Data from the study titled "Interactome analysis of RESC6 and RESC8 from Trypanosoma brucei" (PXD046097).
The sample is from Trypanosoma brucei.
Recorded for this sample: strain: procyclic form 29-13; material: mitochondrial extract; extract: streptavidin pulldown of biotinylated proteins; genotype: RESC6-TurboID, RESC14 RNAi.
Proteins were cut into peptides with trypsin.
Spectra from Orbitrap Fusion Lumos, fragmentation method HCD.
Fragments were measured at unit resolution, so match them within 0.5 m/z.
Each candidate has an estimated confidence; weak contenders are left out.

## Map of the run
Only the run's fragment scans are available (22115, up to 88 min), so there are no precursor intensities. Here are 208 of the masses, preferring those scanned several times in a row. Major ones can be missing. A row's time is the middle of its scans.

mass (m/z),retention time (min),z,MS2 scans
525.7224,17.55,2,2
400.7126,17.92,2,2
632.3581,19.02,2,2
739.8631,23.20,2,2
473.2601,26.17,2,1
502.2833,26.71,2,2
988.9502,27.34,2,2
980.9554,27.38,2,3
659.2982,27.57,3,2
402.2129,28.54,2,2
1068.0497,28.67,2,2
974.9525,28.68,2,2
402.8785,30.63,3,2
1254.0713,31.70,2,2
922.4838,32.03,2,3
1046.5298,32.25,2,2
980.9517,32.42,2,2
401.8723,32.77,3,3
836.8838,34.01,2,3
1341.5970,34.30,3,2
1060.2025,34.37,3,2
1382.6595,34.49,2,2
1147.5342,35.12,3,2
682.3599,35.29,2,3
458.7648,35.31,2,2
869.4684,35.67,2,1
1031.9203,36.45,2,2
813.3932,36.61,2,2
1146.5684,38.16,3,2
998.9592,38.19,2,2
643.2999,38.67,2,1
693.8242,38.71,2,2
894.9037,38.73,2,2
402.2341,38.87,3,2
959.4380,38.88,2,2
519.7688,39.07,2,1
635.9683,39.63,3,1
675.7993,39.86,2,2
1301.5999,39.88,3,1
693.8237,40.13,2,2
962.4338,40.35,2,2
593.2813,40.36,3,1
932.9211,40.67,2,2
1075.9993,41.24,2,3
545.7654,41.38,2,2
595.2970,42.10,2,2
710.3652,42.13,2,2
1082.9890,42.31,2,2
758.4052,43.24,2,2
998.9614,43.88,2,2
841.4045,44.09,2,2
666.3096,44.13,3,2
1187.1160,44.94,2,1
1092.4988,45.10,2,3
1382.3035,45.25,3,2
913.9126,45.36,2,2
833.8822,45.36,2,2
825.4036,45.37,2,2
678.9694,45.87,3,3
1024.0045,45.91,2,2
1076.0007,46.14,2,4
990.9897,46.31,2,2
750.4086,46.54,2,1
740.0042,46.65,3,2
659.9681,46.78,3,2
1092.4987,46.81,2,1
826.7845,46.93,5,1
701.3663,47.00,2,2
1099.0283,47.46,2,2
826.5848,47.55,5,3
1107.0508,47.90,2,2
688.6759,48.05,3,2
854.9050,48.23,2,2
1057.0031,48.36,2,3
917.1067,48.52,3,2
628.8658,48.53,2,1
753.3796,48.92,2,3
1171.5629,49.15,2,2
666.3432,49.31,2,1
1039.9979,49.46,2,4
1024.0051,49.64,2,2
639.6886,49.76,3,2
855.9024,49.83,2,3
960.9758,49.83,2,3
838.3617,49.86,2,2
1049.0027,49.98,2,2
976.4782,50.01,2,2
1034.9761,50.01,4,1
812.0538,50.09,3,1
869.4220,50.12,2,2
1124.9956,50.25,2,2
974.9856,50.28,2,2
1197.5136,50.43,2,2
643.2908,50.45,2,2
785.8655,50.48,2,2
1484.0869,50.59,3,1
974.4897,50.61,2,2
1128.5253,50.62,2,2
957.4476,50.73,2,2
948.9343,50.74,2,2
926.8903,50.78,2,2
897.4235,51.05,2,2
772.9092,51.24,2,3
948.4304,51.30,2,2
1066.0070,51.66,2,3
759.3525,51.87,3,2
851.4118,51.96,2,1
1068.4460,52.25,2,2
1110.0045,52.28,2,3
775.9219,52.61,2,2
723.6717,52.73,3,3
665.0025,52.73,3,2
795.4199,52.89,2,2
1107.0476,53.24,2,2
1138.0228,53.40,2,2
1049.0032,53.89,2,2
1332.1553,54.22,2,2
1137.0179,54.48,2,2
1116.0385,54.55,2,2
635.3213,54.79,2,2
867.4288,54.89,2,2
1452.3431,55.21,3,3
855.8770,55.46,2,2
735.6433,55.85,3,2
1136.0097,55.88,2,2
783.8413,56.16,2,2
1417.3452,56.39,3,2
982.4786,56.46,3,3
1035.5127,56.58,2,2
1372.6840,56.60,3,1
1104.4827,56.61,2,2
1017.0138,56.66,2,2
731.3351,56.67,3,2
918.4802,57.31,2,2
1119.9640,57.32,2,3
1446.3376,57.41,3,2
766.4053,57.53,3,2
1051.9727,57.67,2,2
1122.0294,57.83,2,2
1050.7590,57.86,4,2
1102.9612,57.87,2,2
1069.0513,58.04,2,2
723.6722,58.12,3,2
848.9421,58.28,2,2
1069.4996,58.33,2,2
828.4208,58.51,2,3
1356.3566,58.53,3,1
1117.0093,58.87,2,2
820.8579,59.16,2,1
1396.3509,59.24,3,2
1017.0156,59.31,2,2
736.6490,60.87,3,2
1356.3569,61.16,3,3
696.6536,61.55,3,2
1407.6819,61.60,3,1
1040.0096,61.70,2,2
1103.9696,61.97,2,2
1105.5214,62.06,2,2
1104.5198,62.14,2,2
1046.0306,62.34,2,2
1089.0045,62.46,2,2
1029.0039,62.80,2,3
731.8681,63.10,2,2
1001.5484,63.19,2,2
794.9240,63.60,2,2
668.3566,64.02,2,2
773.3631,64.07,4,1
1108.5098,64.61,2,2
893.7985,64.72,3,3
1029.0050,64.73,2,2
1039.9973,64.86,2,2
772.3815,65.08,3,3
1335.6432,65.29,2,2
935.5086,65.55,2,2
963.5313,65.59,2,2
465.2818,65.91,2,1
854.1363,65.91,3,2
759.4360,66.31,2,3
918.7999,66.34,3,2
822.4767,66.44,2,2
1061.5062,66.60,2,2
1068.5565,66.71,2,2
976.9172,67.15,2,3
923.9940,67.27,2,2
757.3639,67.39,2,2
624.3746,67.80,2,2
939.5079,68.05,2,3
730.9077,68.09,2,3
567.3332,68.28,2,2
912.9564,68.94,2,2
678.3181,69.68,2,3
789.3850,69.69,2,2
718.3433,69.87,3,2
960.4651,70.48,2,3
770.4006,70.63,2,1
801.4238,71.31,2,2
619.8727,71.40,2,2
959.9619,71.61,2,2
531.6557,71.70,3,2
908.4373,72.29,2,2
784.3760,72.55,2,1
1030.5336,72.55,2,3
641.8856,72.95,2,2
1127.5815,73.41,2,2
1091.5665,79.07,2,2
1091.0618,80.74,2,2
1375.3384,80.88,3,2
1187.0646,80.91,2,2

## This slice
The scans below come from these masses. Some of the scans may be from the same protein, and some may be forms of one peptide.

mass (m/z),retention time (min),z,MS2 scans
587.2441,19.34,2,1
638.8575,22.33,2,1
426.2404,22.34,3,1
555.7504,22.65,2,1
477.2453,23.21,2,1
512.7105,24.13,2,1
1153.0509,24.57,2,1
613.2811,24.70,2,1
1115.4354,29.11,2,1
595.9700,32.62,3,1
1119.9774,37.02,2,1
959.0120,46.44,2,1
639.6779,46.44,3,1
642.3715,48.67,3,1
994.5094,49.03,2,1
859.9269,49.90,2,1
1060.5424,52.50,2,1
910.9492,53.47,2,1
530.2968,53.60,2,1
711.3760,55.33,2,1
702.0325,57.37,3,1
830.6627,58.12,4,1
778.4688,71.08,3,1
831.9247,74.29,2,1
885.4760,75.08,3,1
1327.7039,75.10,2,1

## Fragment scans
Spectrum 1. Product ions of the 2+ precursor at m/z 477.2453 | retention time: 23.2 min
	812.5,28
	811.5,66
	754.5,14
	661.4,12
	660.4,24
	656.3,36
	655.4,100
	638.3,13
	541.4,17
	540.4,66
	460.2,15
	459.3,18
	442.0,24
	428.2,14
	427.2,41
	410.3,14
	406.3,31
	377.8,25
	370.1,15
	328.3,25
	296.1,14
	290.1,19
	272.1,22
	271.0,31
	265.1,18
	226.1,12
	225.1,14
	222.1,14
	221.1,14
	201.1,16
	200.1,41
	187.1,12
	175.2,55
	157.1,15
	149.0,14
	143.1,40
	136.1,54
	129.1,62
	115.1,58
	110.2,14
Call: AAGVDLHDR [99%]
Interpreted peaks: 175.2 is y1; 290.1 is y2; 427.2 is y3; 540.4 is y4; 271.0 is y4++; 655.4 is y5; 328.3 is y5++; 754.5 is y6; 377.8 is y6++; 811.5 is y7; 406.3 is y7++; 442.0 is y8++; 143.1 is b2; 200.1 is b3; 157.1 is y1-H2O; 410.3 is y3-NH3; 638.3 is y5-NH3; 115.1 is a2; 110.2 is imm H; 428.2 is y3 isotope; 541.4 is y4 isotope; 656.3 is y5 isotope; 812.5 is y7 isotope

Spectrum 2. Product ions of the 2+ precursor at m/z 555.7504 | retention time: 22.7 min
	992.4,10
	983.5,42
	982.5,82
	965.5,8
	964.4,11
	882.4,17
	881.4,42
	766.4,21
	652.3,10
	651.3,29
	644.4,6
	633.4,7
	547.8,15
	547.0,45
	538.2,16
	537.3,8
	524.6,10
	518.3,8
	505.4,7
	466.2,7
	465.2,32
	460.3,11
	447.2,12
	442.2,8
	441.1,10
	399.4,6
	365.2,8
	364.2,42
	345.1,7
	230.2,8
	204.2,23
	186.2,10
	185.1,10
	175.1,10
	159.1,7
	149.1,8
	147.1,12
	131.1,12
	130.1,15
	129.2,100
Call: KTDDWTC[Carbamidomethyl]GK [99%]
Interpreted peaks: 147.1 is y1; 204.2 is y2; 364.2 is y3; 465.2 is y4; 651.3 is y5; 766.4 is y6; 881.4 is y7; 441.1 is y7++; 982.5 is y8; 230.2 is b2; 345.1 is b3; 460.3 is b4; 964.4 is b8; 129.2 is y1-H2O; 447.2 is y4-H2O; 633.4 is y5-H2O; 547.0 is prec-H2O++; 159.1 is imm W; 365.2 is y3 isotope; 466.2 is y4 isotope; 652.3 is y5 isotope; 882.4 is y7 isotope; 983.5 is y8 isotope

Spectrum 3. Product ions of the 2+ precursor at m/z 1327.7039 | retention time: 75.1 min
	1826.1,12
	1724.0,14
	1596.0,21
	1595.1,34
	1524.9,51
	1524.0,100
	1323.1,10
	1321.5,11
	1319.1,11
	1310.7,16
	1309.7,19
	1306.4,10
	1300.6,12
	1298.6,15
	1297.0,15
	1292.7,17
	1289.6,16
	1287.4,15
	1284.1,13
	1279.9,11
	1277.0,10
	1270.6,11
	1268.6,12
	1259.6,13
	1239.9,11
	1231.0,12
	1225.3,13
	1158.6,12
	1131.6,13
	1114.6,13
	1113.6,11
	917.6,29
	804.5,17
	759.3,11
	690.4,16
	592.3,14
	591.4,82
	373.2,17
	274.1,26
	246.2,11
Call: C[Carbamidomethyl]LVQTGGNTEAPVPSLILNVPFTAR [90%]
Interpreted peaks: 591.4 is y5; 690.4 is y6; 804.5 is y7; 917.6 is y8; 1524.0 is y14; 1595.1 is y15; 1724.0 is y16; 274.1 is b2; 373.2 is b3; 1131.6 is b11; 1113.6 is b11-H2O; 1114.6 is b11-NH3; 1309.7 is b13-H2O; 246.2 is y2 or a2; 1319.1 is prec-H2O++; 592.3 is y5 isotope; 1524.9 is y14 isotope; 1596.0 is y15 isotope

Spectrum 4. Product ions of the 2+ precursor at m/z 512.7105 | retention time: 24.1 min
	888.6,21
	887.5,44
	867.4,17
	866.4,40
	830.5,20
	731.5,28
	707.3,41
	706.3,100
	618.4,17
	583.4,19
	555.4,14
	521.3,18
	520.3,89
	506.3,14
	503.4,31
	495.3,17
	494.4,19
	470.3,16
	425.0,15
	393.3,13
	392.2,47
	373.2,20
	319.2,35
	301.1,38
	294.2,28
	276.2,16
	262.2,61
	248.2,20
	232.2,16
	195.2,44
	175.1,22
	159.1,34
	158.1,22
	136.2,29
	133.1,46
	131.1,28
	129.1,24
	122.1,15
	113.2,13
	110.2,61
Call: ASC[Carbamidomethyl]WQC[Carbamidomethyl]GR [99%]
Interpreted peaks: 175.1 is y1; 232.2 is y2; 392.2 is y3; 520.3 is y4; 706.3 is y5; 866.4 is y6; 319.2 is b3; 158.1 is y1-NH3; 301.1 is b3-H2O; 131.1 is a2; 503.4 is prec-H2O++; 393.3 is y3 isotope; 521.3 is y4 isotope; 707.3 is y5 isotope; 867.4 is y6 isotope

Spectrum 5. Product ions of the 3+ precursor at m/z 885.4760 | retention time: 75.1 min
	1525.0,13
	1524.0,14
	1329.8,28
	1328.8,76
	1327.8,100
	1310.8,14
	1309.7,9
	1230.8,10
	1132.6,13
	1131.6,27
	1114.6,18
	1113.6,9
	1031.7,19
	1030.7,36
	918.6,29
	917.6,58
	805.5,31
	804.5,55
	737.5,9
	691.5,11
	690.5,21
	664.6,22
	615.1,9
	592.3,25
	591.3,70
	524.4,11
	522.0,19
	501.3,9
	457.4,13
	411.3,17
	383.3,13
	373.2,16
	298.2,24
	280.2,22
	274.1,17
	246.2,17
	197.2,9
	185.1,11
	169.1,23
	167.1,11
Same neutral mass as scan 3, at another charge and at about the same time. The peaks in common include scan 3's b2, b3, b11, y5, y6, y7, y8 and y14.
Call: C[Carbamidomethyl]LVQTGGNTEAPVPSLILNVPFTAR [99%]
Interpreted peaks: 246.2 is y2; 591.3 is y5; 690.5 is y6; 804.5 is y7; 917.6 is y8; 1030.7 is y9; 1230.8 is y11; 1327.8 is y12; 1524.0 is y14; 274.1 is b2; 373.2 is b3; 501.3 is b4; 1131.6 is b11; 615.1 is b12++; 1310.8 is y12-NH3; 1113.6 is b11-H2O; 1114.6 is b11-NH3; 664.6 is y12++ or b13++; 1309.7 is b13-H2O or y12-H2O; 592.3 is y5 isotope; 691.5 is y6 isotope; 805.5 is y7 isotope; 918.6 is y8 isotope; 1031.7 is y9 isotope; 1132.6 is b11 isotope; 1328.8 is y12 isotope; 1525.0 is y14 isotope

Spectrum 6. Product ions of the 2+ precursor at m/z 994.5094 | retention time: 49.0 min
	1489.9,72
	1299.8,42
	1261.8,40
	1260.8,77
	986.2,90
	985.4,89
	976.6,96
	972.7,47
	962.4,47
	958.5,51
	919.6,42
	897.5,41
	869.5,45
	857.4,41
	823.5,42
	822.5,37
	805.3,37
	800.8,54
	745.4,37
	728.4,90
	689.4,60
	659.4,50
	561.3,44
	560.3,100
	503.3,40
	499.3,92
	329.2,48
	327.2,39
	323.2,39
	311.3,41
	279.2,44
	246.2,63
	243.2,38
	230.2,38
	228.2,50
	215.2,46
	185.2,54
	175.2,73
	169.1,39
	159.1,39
Call: LGRGDGGDEVITELGSSGLR [90%]
Interpreted peaks: 175.2 is y1; 689.4 is y7; 919.6 is y9; 1260.8 is y12; 1489.9 is y15; 745.4 is y15++; 327.2 is b3; 499.3 is b5; 728.4 is b8; 857.4 is b9; 1299.8 is b13; 822.5 is b17++ or y17-H2O++; 985.4 is prec-H2O++; 1261.8 is y12 isotope

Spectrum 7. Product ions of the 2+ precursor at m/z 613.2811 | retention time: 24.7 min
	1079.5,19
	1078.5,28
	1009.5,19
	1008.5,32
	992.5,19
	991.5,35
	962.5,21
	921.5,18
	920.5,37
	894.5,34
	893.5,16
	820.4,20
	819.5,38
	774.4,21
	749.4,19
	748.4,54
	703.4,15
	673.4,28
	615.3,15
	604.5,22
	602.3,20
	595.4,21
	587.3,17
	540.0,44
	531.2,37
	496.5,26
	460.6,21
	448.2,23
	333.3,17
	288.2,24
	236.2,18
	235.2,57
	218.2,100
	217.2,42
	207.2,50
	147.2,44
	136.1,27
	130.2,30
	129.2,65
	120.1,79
Call: FSATAHYDDAK [99%]
Interpreted peaks: 147.2 is y1; 218.2 is y2; 333.3 is y3; 448.2 is y4; 748.4 is y6; 819.5 is y7; 920.5 is y8; 460.6 is y8++; 991.5 is y9; 496.5 is y9++; 1078.5 is y10; 540.0 is y10++; 235.2 is b2; 615.3 is b6; 893.5 is b8; 1008.5 is b9; 1079.5 is b10; 129.2 is y1-H2O; 217.2 is b2-H2O; 288.2 is b3-H2O; 207.2 is a2; 587.3 is a6; 604.5 is prec-H2O++; 136.1 is imm Y; 749.4 is y6 isotope; 820.4 is y7 isotope; 921.5 is y8 isotope; 992.5 is y9 isotope; 1009.5 is b9 isotope

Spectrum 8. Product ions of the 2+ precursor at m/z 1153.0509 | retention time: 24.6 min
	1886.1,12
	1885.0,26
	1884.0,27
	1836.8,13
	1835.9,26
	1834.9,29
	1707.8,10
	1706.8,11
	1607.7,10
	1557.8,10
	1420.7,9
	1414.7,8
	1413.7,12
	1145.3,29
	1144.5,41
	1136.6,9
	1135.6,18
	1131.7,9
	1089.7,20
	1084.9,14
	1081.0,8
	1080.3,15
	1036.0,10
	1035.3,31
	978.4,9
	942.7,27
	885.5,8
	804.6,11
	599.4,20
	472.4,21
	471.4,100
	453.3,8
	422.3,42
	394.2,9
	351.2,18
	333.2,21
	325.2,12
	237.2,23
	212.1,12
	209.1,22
Call: HVNAPGATHC[Carbamidomethyl]ESC[Carbamidomethyl]GEVKPNLK [99%]
Interpreted peaks: 471.4 is y4; 599.4 is y5; 1131.7 is y10; 1420.7 is y12; 1557.8 is y13; 1884.0 is y17; 942.7 is y17++; 1035.3 is y19++; 1084.9 is y20++; 237.2 is b2; 351.2 is b3; 422.3 is b4; 885.5 is b9; 1607.7 is b15; 804.6 is b15++; 1706.8 is b16; 1834.9 is b17; 1080.3 is b20++; 453.3 is y4-H2O; 333.2 is b3-H2O; 209.1 is a2; 394.2 is a4; 1144.5 is prec-H2O++; 472.4 is y4 isotope; 1707.8 is b16 isotope; 1835.9 is b17 isotope; 1885.0 is y17 isotope

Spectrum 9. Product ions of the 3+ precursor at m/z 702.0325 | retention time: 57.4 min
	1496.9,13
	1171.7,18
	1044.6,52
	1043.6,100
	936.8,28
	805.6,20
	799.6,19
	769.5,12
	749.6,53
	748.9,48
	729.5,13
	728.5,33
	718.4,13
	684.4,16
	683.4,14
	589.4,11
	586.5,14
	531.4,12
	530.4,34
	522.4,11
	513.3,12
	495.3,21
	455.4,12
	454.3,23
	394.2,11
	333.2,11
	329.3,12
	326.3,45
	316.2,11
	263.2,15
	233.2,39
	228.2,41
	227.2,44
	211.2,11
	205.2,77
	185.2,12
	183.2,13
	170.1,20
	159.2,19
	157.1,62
Call: TMFDIPEVKPFAPTPQGTK [99%]
Interpreted peaks: 530.4 is y5; 316.2 is y6++; 728.5 is y7; 799.6 is y8; 1043.6 is y10; 1171.7 is y11; 586.5 is y11++; 1496.9 is y14; 748.9 is y14++; 805.6 is y15++; 936.8 is y17++; 233.2 is b2; 495.3 is b4; 205.2 is a2; 513.3 is y5-NH3 or y10-H2O++; 522.4 is y10++ or b9-H2O++; 729.5 is y7 isotope; 1044.6 is y10 isotope

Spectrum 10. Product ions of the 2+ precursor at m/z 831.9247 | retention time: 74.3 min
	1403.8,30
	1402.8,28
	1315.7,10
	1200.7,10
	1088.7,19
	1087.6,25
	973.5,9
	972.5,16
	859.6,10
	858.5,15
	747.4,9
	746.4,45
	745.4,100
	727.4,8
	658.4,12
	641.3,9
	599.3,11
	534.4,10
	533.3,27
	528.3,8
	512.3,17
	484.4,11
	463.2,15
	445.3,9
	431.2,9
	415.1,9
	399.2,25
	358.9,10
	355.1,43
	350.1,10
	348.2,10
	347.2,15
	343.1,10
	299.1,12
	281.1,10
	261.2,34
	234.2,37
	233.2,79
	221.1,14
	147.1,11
Call: LFSDLDNLPDWLSK [99%]
Interpreted peaks: 147.1 is y1; 347.2 is y3; 533.3 is y4; 745.4 is y6; 858.5 is y7; 972.5 is y8; 1087.6 is y9; 1200.7 is y10; 1315.7 is y11; 658.4 is y11++; 1402.8 is y12; 261.2 is b2; 348.2 is b3; 463.2 is b4; 727.4 is y6-H2O; 445.3 is b4-H2O; 233.2 is a2; 534.4 is y4 isotope; 746.4 is y6 isotope; 859.6 is y7 isotope; 973.5 is y8 isotope; 1088.7 is y9 isotope; 1403.8 is y12 isotope

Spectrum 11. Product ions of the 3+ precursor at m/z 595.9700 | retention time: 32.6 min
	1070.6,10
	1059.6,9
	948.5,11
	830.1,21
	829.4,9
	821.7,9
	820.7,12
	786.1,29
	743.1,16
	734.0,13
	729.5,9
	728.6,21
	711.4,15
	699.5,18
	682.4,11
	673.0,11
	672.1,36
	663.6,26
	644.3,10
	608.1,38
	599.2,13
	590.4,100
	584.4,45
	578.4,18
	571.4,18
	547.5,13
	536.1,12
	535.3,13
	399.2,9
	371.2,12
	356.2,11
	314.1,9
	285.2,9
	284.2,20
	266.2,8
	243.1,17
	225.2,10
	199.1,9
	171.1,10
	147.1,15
Call: QSDLQRPFDQSLSHK [99%]
Interpreted peaks: 147.1 is y1; 284.2 is y2; 371.2 is y3; 571.4 is y5; 608.1 is y10++; 672.1 is y11++; 728.6 is y12++; 786.1 is y13++; 829.4 is y14++; 266.2 is y2-H2O; 682.4 is y6-NH3; 199.1 is b2-NH3; 314.1 is b3-NH3; 711.4 is b6-NH3; 1070.6 is b9-NH3; 535.3 is b9-H2O++; 743.1 is b13-H2O++; 547.5 is b14+++ or y14-H2O+++; 699.5 is y6 or b12-H2O++; 820.7 is b14++ or y14-H2O++; 590.4 is prec-H2O+++

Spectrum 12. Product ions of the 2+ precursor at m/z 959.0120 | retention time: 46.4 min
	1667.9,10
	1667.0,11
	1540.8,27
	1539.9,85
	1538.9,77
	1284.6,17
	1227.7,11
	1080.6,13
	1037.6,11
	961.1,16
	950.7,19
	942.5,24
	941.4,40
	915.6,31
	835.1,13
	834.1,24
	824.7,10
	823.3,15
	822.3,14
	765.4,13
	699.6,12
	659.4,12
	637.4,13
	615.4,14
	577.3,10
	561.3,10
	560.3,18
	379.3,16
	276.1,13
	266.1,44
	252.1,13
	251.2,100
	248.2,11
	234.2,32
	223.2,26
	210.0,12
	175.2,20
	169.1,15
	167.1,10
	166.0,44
Call: IHKPVFDAYEQSLLEK [90%]
Interpreted peaks: 276.1 is y2; 1080.6 is y9; 1538.9 is y13; 1667.0 is y14; 834.1 is y14++; 251.2 is b2; 379.3 is b3; 223.2 is a2; 1539.9 is y13 isotope; 1667.9 is y14 isotope

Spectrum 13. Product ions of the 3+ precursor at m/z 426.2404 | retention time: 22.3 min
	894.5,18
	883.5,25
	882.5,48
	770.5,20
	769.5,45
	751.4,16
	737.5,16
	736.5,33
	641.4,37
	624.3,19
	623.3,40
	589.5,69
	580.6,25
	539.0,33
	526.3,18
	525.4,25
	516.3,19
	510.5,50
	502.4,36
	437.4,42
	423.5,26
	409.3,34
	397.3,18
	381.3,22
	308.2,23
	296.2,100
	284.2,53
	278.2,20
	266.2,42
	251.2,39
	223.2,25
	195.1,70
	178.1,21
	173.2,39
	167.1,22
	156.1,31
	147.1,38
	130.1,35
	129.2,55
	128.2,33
Call: VTGHLKDELHK [99%]
Interpreted peaks: 147.1 is y1; 284.2 is y2; 397.3 is y3; 526.3 is y4; 641.4 is y5; 769.5 is y6; 882.5 is y7; 510.5 is y8++; 539.0 is y9++; 589.5 is y10++; 751.4 is b7; 129.2 is y1-H2O; 266.2 is y2-H2O; 173.2 is a2; 770.5 is y6 isotope; 883.5 is y7 isotope

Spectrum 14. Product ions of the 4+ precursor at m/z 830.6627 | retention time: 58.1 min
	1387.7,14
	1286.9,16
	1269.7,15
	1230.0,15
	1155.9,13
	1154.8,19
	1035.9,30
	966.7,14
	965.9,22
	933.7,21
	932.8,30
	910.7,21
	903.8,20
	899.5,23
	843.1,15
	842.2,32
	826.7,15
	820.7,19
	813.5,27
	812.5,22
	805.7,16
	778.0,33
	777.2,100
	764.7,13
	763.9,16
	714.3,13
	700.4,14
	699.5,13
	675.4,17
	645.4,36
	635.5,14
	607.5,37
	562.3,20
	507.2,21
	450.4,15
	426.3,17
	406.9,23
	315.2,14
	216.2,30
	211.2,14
Call: TNPLVSHLSC[Carbamidomethyl]YDIHGVTGVAADLSHIC[Carbamidomethyl]SPAK [99%]
Interpreted peaks: 315.2 is y3; 562.3 is y5; 675.4 is y6; 812.5 is y7; 406.9 is y7++; 899.5 is y8; 450.4 is y8++; 1269.7 is y12; 635.5 is y12++; 763.9 is y15++; 813.5 is y16++; 842.2 is y17++; 910.7 is y18++; 607.5 is y18+++; 645.4 is y19+++; 1230.0 is y23++; 903.8 is y25+++; 932.8 is y26+++; 965.9 is y27+++; 1035.9 is y29+++; 216.2 is b2; 426.3 is b4; 1387.7 is b12; 1154.8 is b22++

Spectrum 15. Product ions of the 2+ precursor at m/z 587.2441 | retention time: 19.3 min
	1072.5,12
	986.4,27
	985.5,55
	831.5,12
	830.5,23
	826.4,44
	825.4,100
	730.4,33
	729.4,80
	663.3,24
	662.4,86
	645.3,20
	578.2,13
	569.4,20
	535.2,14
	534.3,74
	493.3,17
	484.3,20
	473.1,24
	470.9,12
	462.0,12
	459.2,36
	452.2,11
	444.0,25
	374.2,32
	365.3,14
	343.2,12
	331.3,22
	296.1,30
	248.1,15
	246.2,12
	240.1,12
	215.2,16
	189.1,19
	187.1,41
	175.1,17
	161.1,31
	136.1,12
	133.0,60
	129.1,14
Call: TSC[Carbamidomethyl]YQC[Carbamidomethyl]GAAR [99%]
Interpreted peaks: 175.1 is y1; 246.2 is y2; 374.2 is y4; 534.3 is y5; 662.4 is y6; 825.4 is y7; 985.5 is y8; 493.3 is y8++; 1072.5 is y9; 189.1 is b2; 645.3 is y6-NH3; 331.3 is b3-H2O; 161.1 is a2; 578.2 is prec-H2O++; 136.1 is imm Y; 535.2 is y5 isotope; 663.3 is y6 isotope; 826.4 is y7 isotope; 986.4 is y8 isotope

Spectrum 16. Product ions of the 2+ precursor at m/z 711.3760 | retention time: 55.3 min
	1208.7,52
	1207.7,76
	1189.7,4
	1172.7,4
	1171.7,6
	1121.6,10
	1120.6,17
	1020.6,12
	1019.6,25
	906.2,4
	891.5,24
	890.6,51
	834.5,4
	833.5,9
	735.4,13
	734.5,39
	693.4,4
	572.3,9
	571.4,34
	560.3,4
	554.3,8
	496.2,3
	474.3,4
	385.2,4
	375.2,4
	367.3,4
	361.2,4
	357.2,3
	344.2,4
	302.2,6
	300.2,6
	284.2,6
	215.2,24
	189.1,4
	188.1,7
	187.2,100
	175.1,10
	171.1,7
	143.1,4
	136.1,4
Call: TISTEGVYPLWR [99%]
Interpreted peaks: 175.1 is y1; 361.2 is y2; 474.3 is y3; 571.4 is y4; 734.5 is y5; 833.5 is y6; 890.6 is y7; 1019.6 is y8; 1120.6 is y9; 1207.7 is y10; 215.2 is b2; 302.2 is b3; 344.2 is y2-NH3; 554.3 is y4-NH3; 1189.7 is y10-H2O; 284.2 is b3-H2O; 385.2 is b4-H2O; 187.2 is a2; 375.2 is a4; 136.1 is imm Y; 572.3 is y4 isotope; 735.4 is y5 isotope; 834.5 is y6 isotope; 891.5 is y7 isotope; 1020.6 is y8 isotope; 1121.6 is y9 isotope; 1208.7 is y10 isotope

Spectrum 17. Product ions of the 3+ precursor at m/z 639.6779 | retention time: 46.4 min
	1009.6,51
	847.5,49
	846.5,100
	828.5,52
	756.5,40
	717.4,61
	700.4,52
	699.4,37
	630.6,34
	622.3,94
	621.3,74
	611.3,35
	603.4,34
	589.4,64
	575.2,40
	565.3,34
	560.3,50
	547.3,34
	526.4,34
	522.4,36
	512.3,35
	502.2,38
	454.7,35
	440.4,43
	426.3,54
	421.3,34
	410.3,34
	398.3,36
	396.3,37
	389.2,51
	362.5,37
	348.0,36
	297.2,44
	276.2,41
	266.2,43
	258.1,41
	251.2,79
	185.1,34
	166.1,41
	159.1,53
Call: IHKPVFDAYEQSLLEK [99%]
Interpreted peaks: 276.2 is y2; 389.2 is y3; 502.2 is y4; 589.4 is y5; 717.4 is y6; 846.5 is y7; 1009.6 is y8; 251.2 is b2; 454.7 is b8++; 847.5 is y7 isotope

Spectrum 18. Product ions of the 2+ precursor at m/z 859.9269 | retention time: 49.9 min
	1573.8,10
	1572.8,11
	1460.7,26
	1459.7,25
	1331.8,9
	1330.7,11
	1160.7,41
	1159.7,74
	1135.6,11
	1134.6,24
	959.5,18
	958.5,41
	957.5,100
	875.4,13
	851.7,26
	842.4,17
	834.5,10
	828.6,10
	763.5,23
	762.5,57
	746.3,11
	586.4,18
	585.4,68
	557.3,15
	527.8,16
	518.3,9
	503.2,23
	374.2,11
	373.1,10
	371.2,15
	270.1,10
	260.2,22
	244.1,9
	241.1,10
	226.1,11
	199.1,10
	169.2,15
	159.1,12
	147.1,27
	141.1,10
Call: TREVVPC[Carbamidomethyl]DPFEELK [99%]
Interpreted peaks: 147.1 is y1; 260.2 is y2; 518.3 is y4; 762.5 is y6; 1134.6 is y9; 585.4 is b5; 842.4 is b7; 957.5 is b8; 527.8 is b9++; 1330.7 is b11; 1459.7 is b12; 1572.8 is b13; 371.2 is y3-H2O; 241.1 is b2-NH3; 557.3 is a5; 851.7 is prec-NH3++; 586.4 is b5 isotope; 763.5 is y6 isotope; 958.5 is b8 isotope; 1135.6 is y9 isotope; 1331.8 is b11 isotope; 1460.7 is b12 isotope; 1573.8 is b13 isotope

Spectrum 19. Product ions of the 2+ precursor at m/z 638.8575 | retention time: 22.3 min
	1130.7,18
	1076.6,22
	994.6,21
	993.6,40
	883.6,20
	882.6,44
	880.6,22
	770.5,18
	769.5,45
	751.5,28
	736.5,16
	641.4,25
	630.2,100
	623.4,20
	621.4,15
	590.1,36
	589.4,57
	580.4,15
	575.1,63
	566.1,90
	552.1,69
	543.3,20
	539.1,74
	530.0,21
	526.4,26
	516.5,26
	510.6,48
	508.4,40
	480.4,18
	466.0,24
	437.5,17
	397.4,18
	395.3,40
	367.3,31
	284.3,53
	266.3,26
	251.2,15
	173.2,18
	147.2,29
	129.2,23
The same neutral mass as scan 13, at another charge and at about the same time. Recurring here: scan 13's y3, y4, y5, y6, y7, y8++, y9++ and y10++.
Call: VTGHLKDELHK [99%]
Interpreted peaks: 147.2 is y1; 284.3 is y2; 397.4 is y3; 526.4 is y4; 641.4 is y5; 769.5 is y6; 882.6 is y7; 510.6 is y8++; 1076.6 is y9; 539.1 is y9++; 589.4 is y10++; 395.3 is b4; 508.4 is b5; 751.5 is b7; 880.6 is b8; 993.6 is b9; 1130.7 is b10; 566.1 is b10++; 129.2 is y1-H2O; 266.3 is y2-H2O; 623.4 is y5-H2O; 530.0 is y9-H2O++; 580.4 is y10-H2O++; 173.2 is a2; 480.4 is a5; 630.2 is prec-H2O++; 770.5 is y6 isotope; 883.6 is y7 isotope; 994.6 is b9 isotope

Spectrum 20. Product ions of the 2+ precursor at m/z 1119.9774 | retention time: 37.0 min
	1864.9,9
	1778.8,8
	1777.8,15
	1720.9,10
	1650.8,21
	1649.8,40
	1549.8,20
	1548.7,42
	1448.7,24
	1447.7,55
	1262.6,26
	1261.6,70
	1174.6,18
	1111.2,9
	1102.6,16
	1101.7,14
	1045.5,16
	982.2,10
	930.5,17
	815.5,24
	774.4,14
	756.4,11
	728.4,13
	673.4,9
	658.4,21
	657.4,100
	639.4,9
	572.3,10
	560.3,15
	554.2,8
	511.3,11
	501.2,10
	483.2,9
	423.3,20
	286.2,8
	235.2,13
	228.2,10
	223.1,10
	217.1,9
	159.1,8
Call: ASSESGATTWSEDDSAPHFEK [99%]
Interpreted peaks: 423.3 is y3; 560.3 is y4; 657.4 is y5; 728.4 is y6; 815.5 is y7; 930.5 is y8; 1045.5 is y9; 1174.6 is y10; 1261.6 is y11; 1447.7 is y12; 1548.7 is y13; 1649.8 is y14; 1720.9 is y15; 1777.8 is y16; 1864.9 is y17; 639.4 is y5-H2O; 228.2 is b3-H2O; 501.2 is b6-H2O; 572.3 is b7-H2O; 673.4 is b8-H2O; 774.4 is b9-H2O; 1111.2 is prec-H2O++; 658.4 is y5 isotope; 1262.6 is y11 isotope; 1448.7 is y12 isotope; 1549.8 is y13 isotope; 1650.8 is y14 isotope; 1778.8 is y16 isotope

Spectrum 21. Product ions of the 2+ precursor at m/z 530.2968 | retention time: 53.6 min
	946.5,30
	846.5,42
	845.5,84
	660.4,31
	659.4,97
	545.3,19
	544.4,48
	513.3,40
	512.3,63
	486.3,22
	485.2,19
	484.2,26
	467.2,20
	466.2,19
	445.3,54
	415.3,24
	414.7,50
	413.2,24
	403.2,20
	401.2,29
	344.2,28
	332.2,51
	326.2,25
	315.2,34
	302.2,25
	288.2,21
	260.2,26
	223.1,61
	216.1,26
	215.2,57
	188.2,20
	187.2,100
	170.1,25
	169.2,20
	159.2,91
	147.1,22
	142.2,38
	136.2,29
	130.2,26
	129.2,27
Call: LTWDVLNAK [99%]
Interpreted peaks: 147.1 is y1; 332.2 is y3; 445.3 is y4; 223.1 is y4++; 544.4 is y5; 659.4 is y6; 845.5 is y7; 946.5 is y8; 215.2 is b2; 401.2 is b3; 129.2 is y1-H2O; 315.2 is y3-NH3; 187.2 is a2; 159.2 is imm W; 545.3 is y5 isotope; 660.4 is y6 isotope; 846.5 is y7 isotope

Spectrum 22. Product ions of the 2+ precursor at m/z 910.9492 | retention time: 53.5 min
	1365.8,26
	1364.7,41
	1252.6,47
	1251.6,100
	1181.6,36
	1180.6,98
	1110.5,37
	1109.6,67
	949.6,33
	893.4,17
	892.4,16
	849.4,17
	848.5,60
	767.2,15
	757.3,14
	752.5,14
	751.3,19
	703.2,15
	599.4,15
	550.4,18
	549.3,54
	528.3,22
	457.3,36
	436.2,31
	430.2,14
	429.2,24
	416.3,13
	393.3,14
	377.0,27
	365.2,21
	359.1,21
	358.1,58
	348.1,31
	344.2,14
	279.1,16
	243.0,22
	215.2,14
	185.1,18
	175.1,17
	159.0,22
Call: IEDVLAAC[Carbamidomethyl]TPSDGVFAR [99%]
Interpreted peaks: 175.1 is y1; 393.3 is y3; 549.3 is y5; 751.3 is y7; 848.5 is y8; 949.6 is y9; 1109.6 is y10; 1180.6 is y11; 1251.6 is y12; 1364.7 is y13; 243.0 is b2; 358.1 is b3; 457.3 is b4; 215.2 is a2; 429.2 is a4; 359.1 is b3 isotope; 550.4 is y5 isotope; 849.4 is y8 isotope; 1110.5 is y10 isotope; 1181.6 is y11 isotope; 1252.6 is y12 isotope; 1365.8 is y13 isotope

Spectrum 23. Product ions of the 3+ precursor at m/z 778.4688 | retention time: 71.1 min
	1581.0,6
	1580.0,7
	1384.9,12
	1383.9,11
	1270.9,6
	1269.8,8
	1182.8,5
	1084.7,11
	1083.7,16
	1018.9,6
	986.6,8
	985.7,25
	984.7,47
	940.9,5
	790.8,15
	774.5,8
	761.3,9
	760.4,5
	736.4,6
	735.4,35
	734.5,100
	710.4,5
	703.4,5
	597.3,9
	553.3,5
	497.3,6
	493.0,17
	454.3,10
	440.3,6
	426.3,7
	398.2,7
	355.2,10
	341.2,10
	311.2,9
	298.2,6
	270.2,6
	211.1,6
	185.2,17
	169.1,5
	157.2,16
Call: ALIGVVSNPVNSVVPIASEVLKK [99%]
Interpreted peaks: 703.4 is y6; 774.5 is y7; 984.7 is y9; 493.0 is y9++; 1083.7 is y10; 1182.8 is y11; 1269.8 is y12; 1383.9 is y13; 1580.0 is y15; 790.8 is y15++; 940.9 is y18++; 1018.9 is y20++; 185.2 is b2; 298.2 is b3; 355.2 is b4; 454.3 is b5; 553.3 is b6; 157.2 is a2; 270.2 is a3; 985.7 is y9 isotope; 1084.7 is y10 isotope; 1270.9 is y12 isotope; 1581.0 is y15 isotope

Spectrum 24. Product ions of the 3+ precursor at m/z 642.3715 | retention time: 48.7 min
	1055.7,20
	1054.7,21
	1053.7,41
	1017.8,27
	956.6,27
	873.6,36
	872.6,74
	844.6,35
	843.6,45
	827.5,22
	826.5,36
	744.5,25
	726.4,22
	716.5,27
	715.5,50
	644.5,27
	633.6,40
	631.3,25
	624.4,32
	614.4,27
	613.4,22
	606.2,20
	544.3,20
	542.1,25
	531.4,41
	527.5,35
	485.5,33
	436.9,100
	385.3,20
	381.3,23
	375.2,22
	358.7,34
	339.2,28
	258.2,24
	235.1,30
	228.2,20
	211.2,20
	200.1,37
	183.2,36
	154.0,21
Call: VGHLHSLQPLQAIGVVEK [99%]
Interpreted peaks: 375.2 is y3; 531.4 is y5; 644.5 is y6; 715.5 is y7; 843.6 is y8; 956.6 is y9; 1053.7 is y10; 527.5 is y10++; 544.3 is b5; 631.3 is b6; 744.5 is b7; 872.6 is b8; 436.9 is b8++; 485.5 is b9++; 542.1 is b10++; 606.2 is b11++; 258.2 is y2-H2O; 826.5 is y8-NH3; 613.4 is b6-H2O; 726.4 is b14++ or b7-H2O; 716.5 is y7 isotope; 827.5 is y8-NH3 isotope; 873.6 is b8 isotope; 1054.7 is y10 isotope

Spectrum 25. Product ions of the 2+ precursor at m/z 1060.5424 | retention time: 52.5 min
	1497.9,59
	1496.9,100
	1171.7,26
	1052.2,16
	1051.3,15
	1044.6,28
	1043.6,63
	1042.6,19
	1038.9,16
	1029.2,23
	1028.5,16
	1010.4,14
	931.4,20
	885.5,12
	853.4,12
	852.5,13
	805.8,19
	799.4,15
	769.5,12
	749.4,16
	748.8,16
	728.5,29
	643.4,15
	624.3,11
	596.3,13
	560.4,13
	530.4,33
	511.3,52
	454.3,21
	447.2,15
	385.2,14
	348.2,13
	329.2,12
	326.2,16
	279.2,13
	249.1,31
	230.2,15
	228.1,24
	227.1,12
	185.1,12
Compared with scan 9, this peptide measures about 15.99 Da heavier. Recurring here: scan 9's y5, y7, y8, y10, y11, y14 and y15++. Moved by the same mass: scan 9's b2 to 249.1, b4 to 511.3.
Call: TM[Oxidation]FDIPEVKPFAPTPQGTK [99%]
Interpreted peaks: 530.4 is y5; 728.5 is y7; 799.4 is y8; 1043.6 is y10; 1171.7 is y11; 1496.9 is y14; 805.8 is y15++; 1010.4 is y18++; 249.1 is b2; 511.3 is b4; 624.3 is b5; 230.2 is y2-H2O; 931.4 is b8-H2O; 596.3 is a5; 1044.6 is y10 isotope; 1497.9 is y14 isotope

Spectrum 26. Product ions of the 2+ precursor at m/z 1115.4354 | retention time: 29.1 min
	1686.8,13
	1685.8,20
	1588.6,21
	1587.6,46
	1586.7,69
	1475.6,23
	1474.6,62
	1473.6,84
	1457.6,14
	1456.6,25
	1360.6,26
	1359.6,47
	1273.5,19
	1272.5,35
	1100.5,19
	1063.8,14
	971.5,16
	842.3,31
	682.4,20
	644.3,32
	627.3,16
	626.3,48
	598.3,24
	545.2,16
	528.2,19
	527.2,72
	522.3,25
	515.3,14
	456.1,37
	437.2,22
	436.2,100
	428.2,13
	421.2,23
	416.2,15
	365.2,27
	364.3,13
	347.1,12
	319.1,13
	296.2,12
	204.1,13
Call: EPSC[Carbamidomethyl]AVINSGDEEC[Carbamidomethyl]C[Carbamidomethyl]TGC[Carbamidomethyl]GK [99%]
Interpreted peaks: 204.1 is y2; 364.3 is y3; 421.2 is y4; 522.3 is y5; 682.4 is y6; 842.3 is y7; 971.5 is y8; 1100.5 is y9; 1272.5 is y11; 1359.6 is y12; 1473.6 is y13; 1586.7 is y14; 1685.8 is y15; 545.2 is b5; 644.3 is b6; 347.1 is y3-NH3; 1456.6 is y13-NH3; 296.2 is b3-H2O; 456.1 is b4-H2O; 527.2 is b5-H2O; 626.3 is b6-H2O; 528.2 is b5-H2O isotope; 627.3 is b6-H2O isotope; 1273.5 is y11 isotope; 1360.6 is y12 isotope; 1457.6 is y13-NH3 isotope; 1474.6 is y13 isotope; 1587.6 is y14 isotope; 1686.8 is y15 isotope

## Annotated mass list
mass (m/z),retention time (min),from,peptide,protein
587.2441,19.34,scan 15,TSC[Carbamidomethyl]YQC[Carbamidomethyl]GAAR,RanBP2-type domain-containing protein (Q38B21)
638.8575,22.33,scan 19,VTGHLKDELHK,Malate dehydrogenase (Q38BY9)
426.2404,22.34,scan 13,VTGHLKDELHK,Malate dehydrogenase (Q38BY9)
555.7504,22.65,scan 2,KTDDWTC[Carbamidomethyl]GK,RanBP2-type domain-containing protein (Q38B21)
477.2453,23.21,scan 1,AAGVDLHDR,Citrate synthase (Q388Q5)
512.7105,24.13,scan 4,ASC[Carbamidomethyl]WQC[Carbamidomethyl]GR,RanBP2-type domain-containing protein (Q38B21)
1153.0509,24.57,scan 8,HVNAPGATHC[Carbamidomethyl]ESC[Carbamidomethyl]GEVKPNLK,RanBP2-type domain-containing protein (Q38B21)
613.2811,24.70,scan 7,FSATAHYDDAK,Uncharacterized protein (Q38G00)
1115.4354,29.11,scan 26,EPSC[Carbamidomethyl]AVINSGDEEC[Carbamidomethyl]C[Carbamidomethyl]TGC[Carbamidomethyl]GK,RanBP2-type domain-containing protein (Q38B21)
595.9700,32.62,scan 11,QSDLQRPFDQSLSHK,Uncharacterized protein (Q38G00)
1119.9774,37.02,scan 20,ASSESGATTWSEDDSAPHFEK,RanBP2-type domain-containing protein (Q38B21)
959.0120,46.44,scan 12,IHKPVFDAYEQSLLEK,Malate dehydrogenase (Q38BY9)
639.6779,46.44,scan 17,IHKPVFDAYEQSLLEK,Malate dehydrogenase (Q38BY9)
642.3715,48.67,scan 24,VGHLHSLQPLQAIGVVEK,Uncharacterized protein (Q38G00)
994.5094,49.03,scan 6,LGRGDGGDEVITELGSSGLR,Uncharacterized protein (Q38G00)
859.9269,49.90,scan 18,TREVVPC[Carbamidomethyl]DPFEELK,Uncharacterized protein (Q38G00)
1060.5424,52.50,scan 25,TM[Oxidation]FDIPEVKPFAPTPQGTK,RanBP2-type domain-containing protein (Q38B21)
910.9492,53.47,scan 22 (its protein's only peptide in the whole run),IEDVLAAC[Carbamidomethyl]TPSDGVFAR,Tb08.26A17.510 (rests on one peptide)
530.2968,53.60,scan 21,LTWDVLNAK,Citrate synthase (Q388Q5)
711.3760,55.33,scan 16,TISTEGVYPLWR,ADP/ATP translocase (Q388C4)
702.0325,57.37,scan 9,TMFDIPEVKPFAPTPQGTK,RanBP2-type domain-containing protein (Q38B21)
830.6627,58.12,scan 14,TNPLVSHLSC[Carbamidomethyl]YDIHGVTGVAADLSHIC[Carbamidomethyl]SPAK,Malate dehydrogenase (Q38BY9)
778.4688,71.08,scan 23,ALIGVVSNPVNSVVPIASEVLKK,Malate dehydrogenase (Q38BY9)
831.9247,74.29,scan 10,LFSDLDNLPDWLSK,Probable eukaryotic initiation factor 4A (Q384E1)
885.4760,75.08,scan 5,C[Carbamidomethyl]LVQTGGNTEAPVPSLILNVPFTAR,Uncharacterized protein (Q38DV3)
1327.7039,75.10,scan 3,C[Carbamidomethyl]LVQTGGNTEAPVPSLILNVPFTAR,Uncharacterized protein (Q38DV3)

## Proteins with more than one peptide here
- Scans 1 and 21: 2 peptides of Citrate synthase (Tb10.05.0150, Q388Q5). These scans cover residues 333-341 and 351-359 of its 484 residues.
- Scans 2, 4, 8, 9, 15, 20, 25 and 26: 7 peptides of RanBP2-type domain-containing protein (Tb10.70.1110, Q38B21). These scans cover residues 82-102, 225-243, 272-291, 398-407, 452-480 and 502-510 of its 546 residues.
- Scans 6, 7, 11, 18 and 24: 5 peptides of Uncharacterized protein (Tb09.160.0410, Q38G00). These scans cover residues 21-38, 126-136, 143-156 and 224-258 of its 308 residues.
- Scans 12, 13, 14, 17, 19 and 23: 4 peptides of Malate dehydrogenase (Tb10.70.5110, Q38BY9). These scans cover residues 30-71, 118-140 and 284-299 of its 318 residues.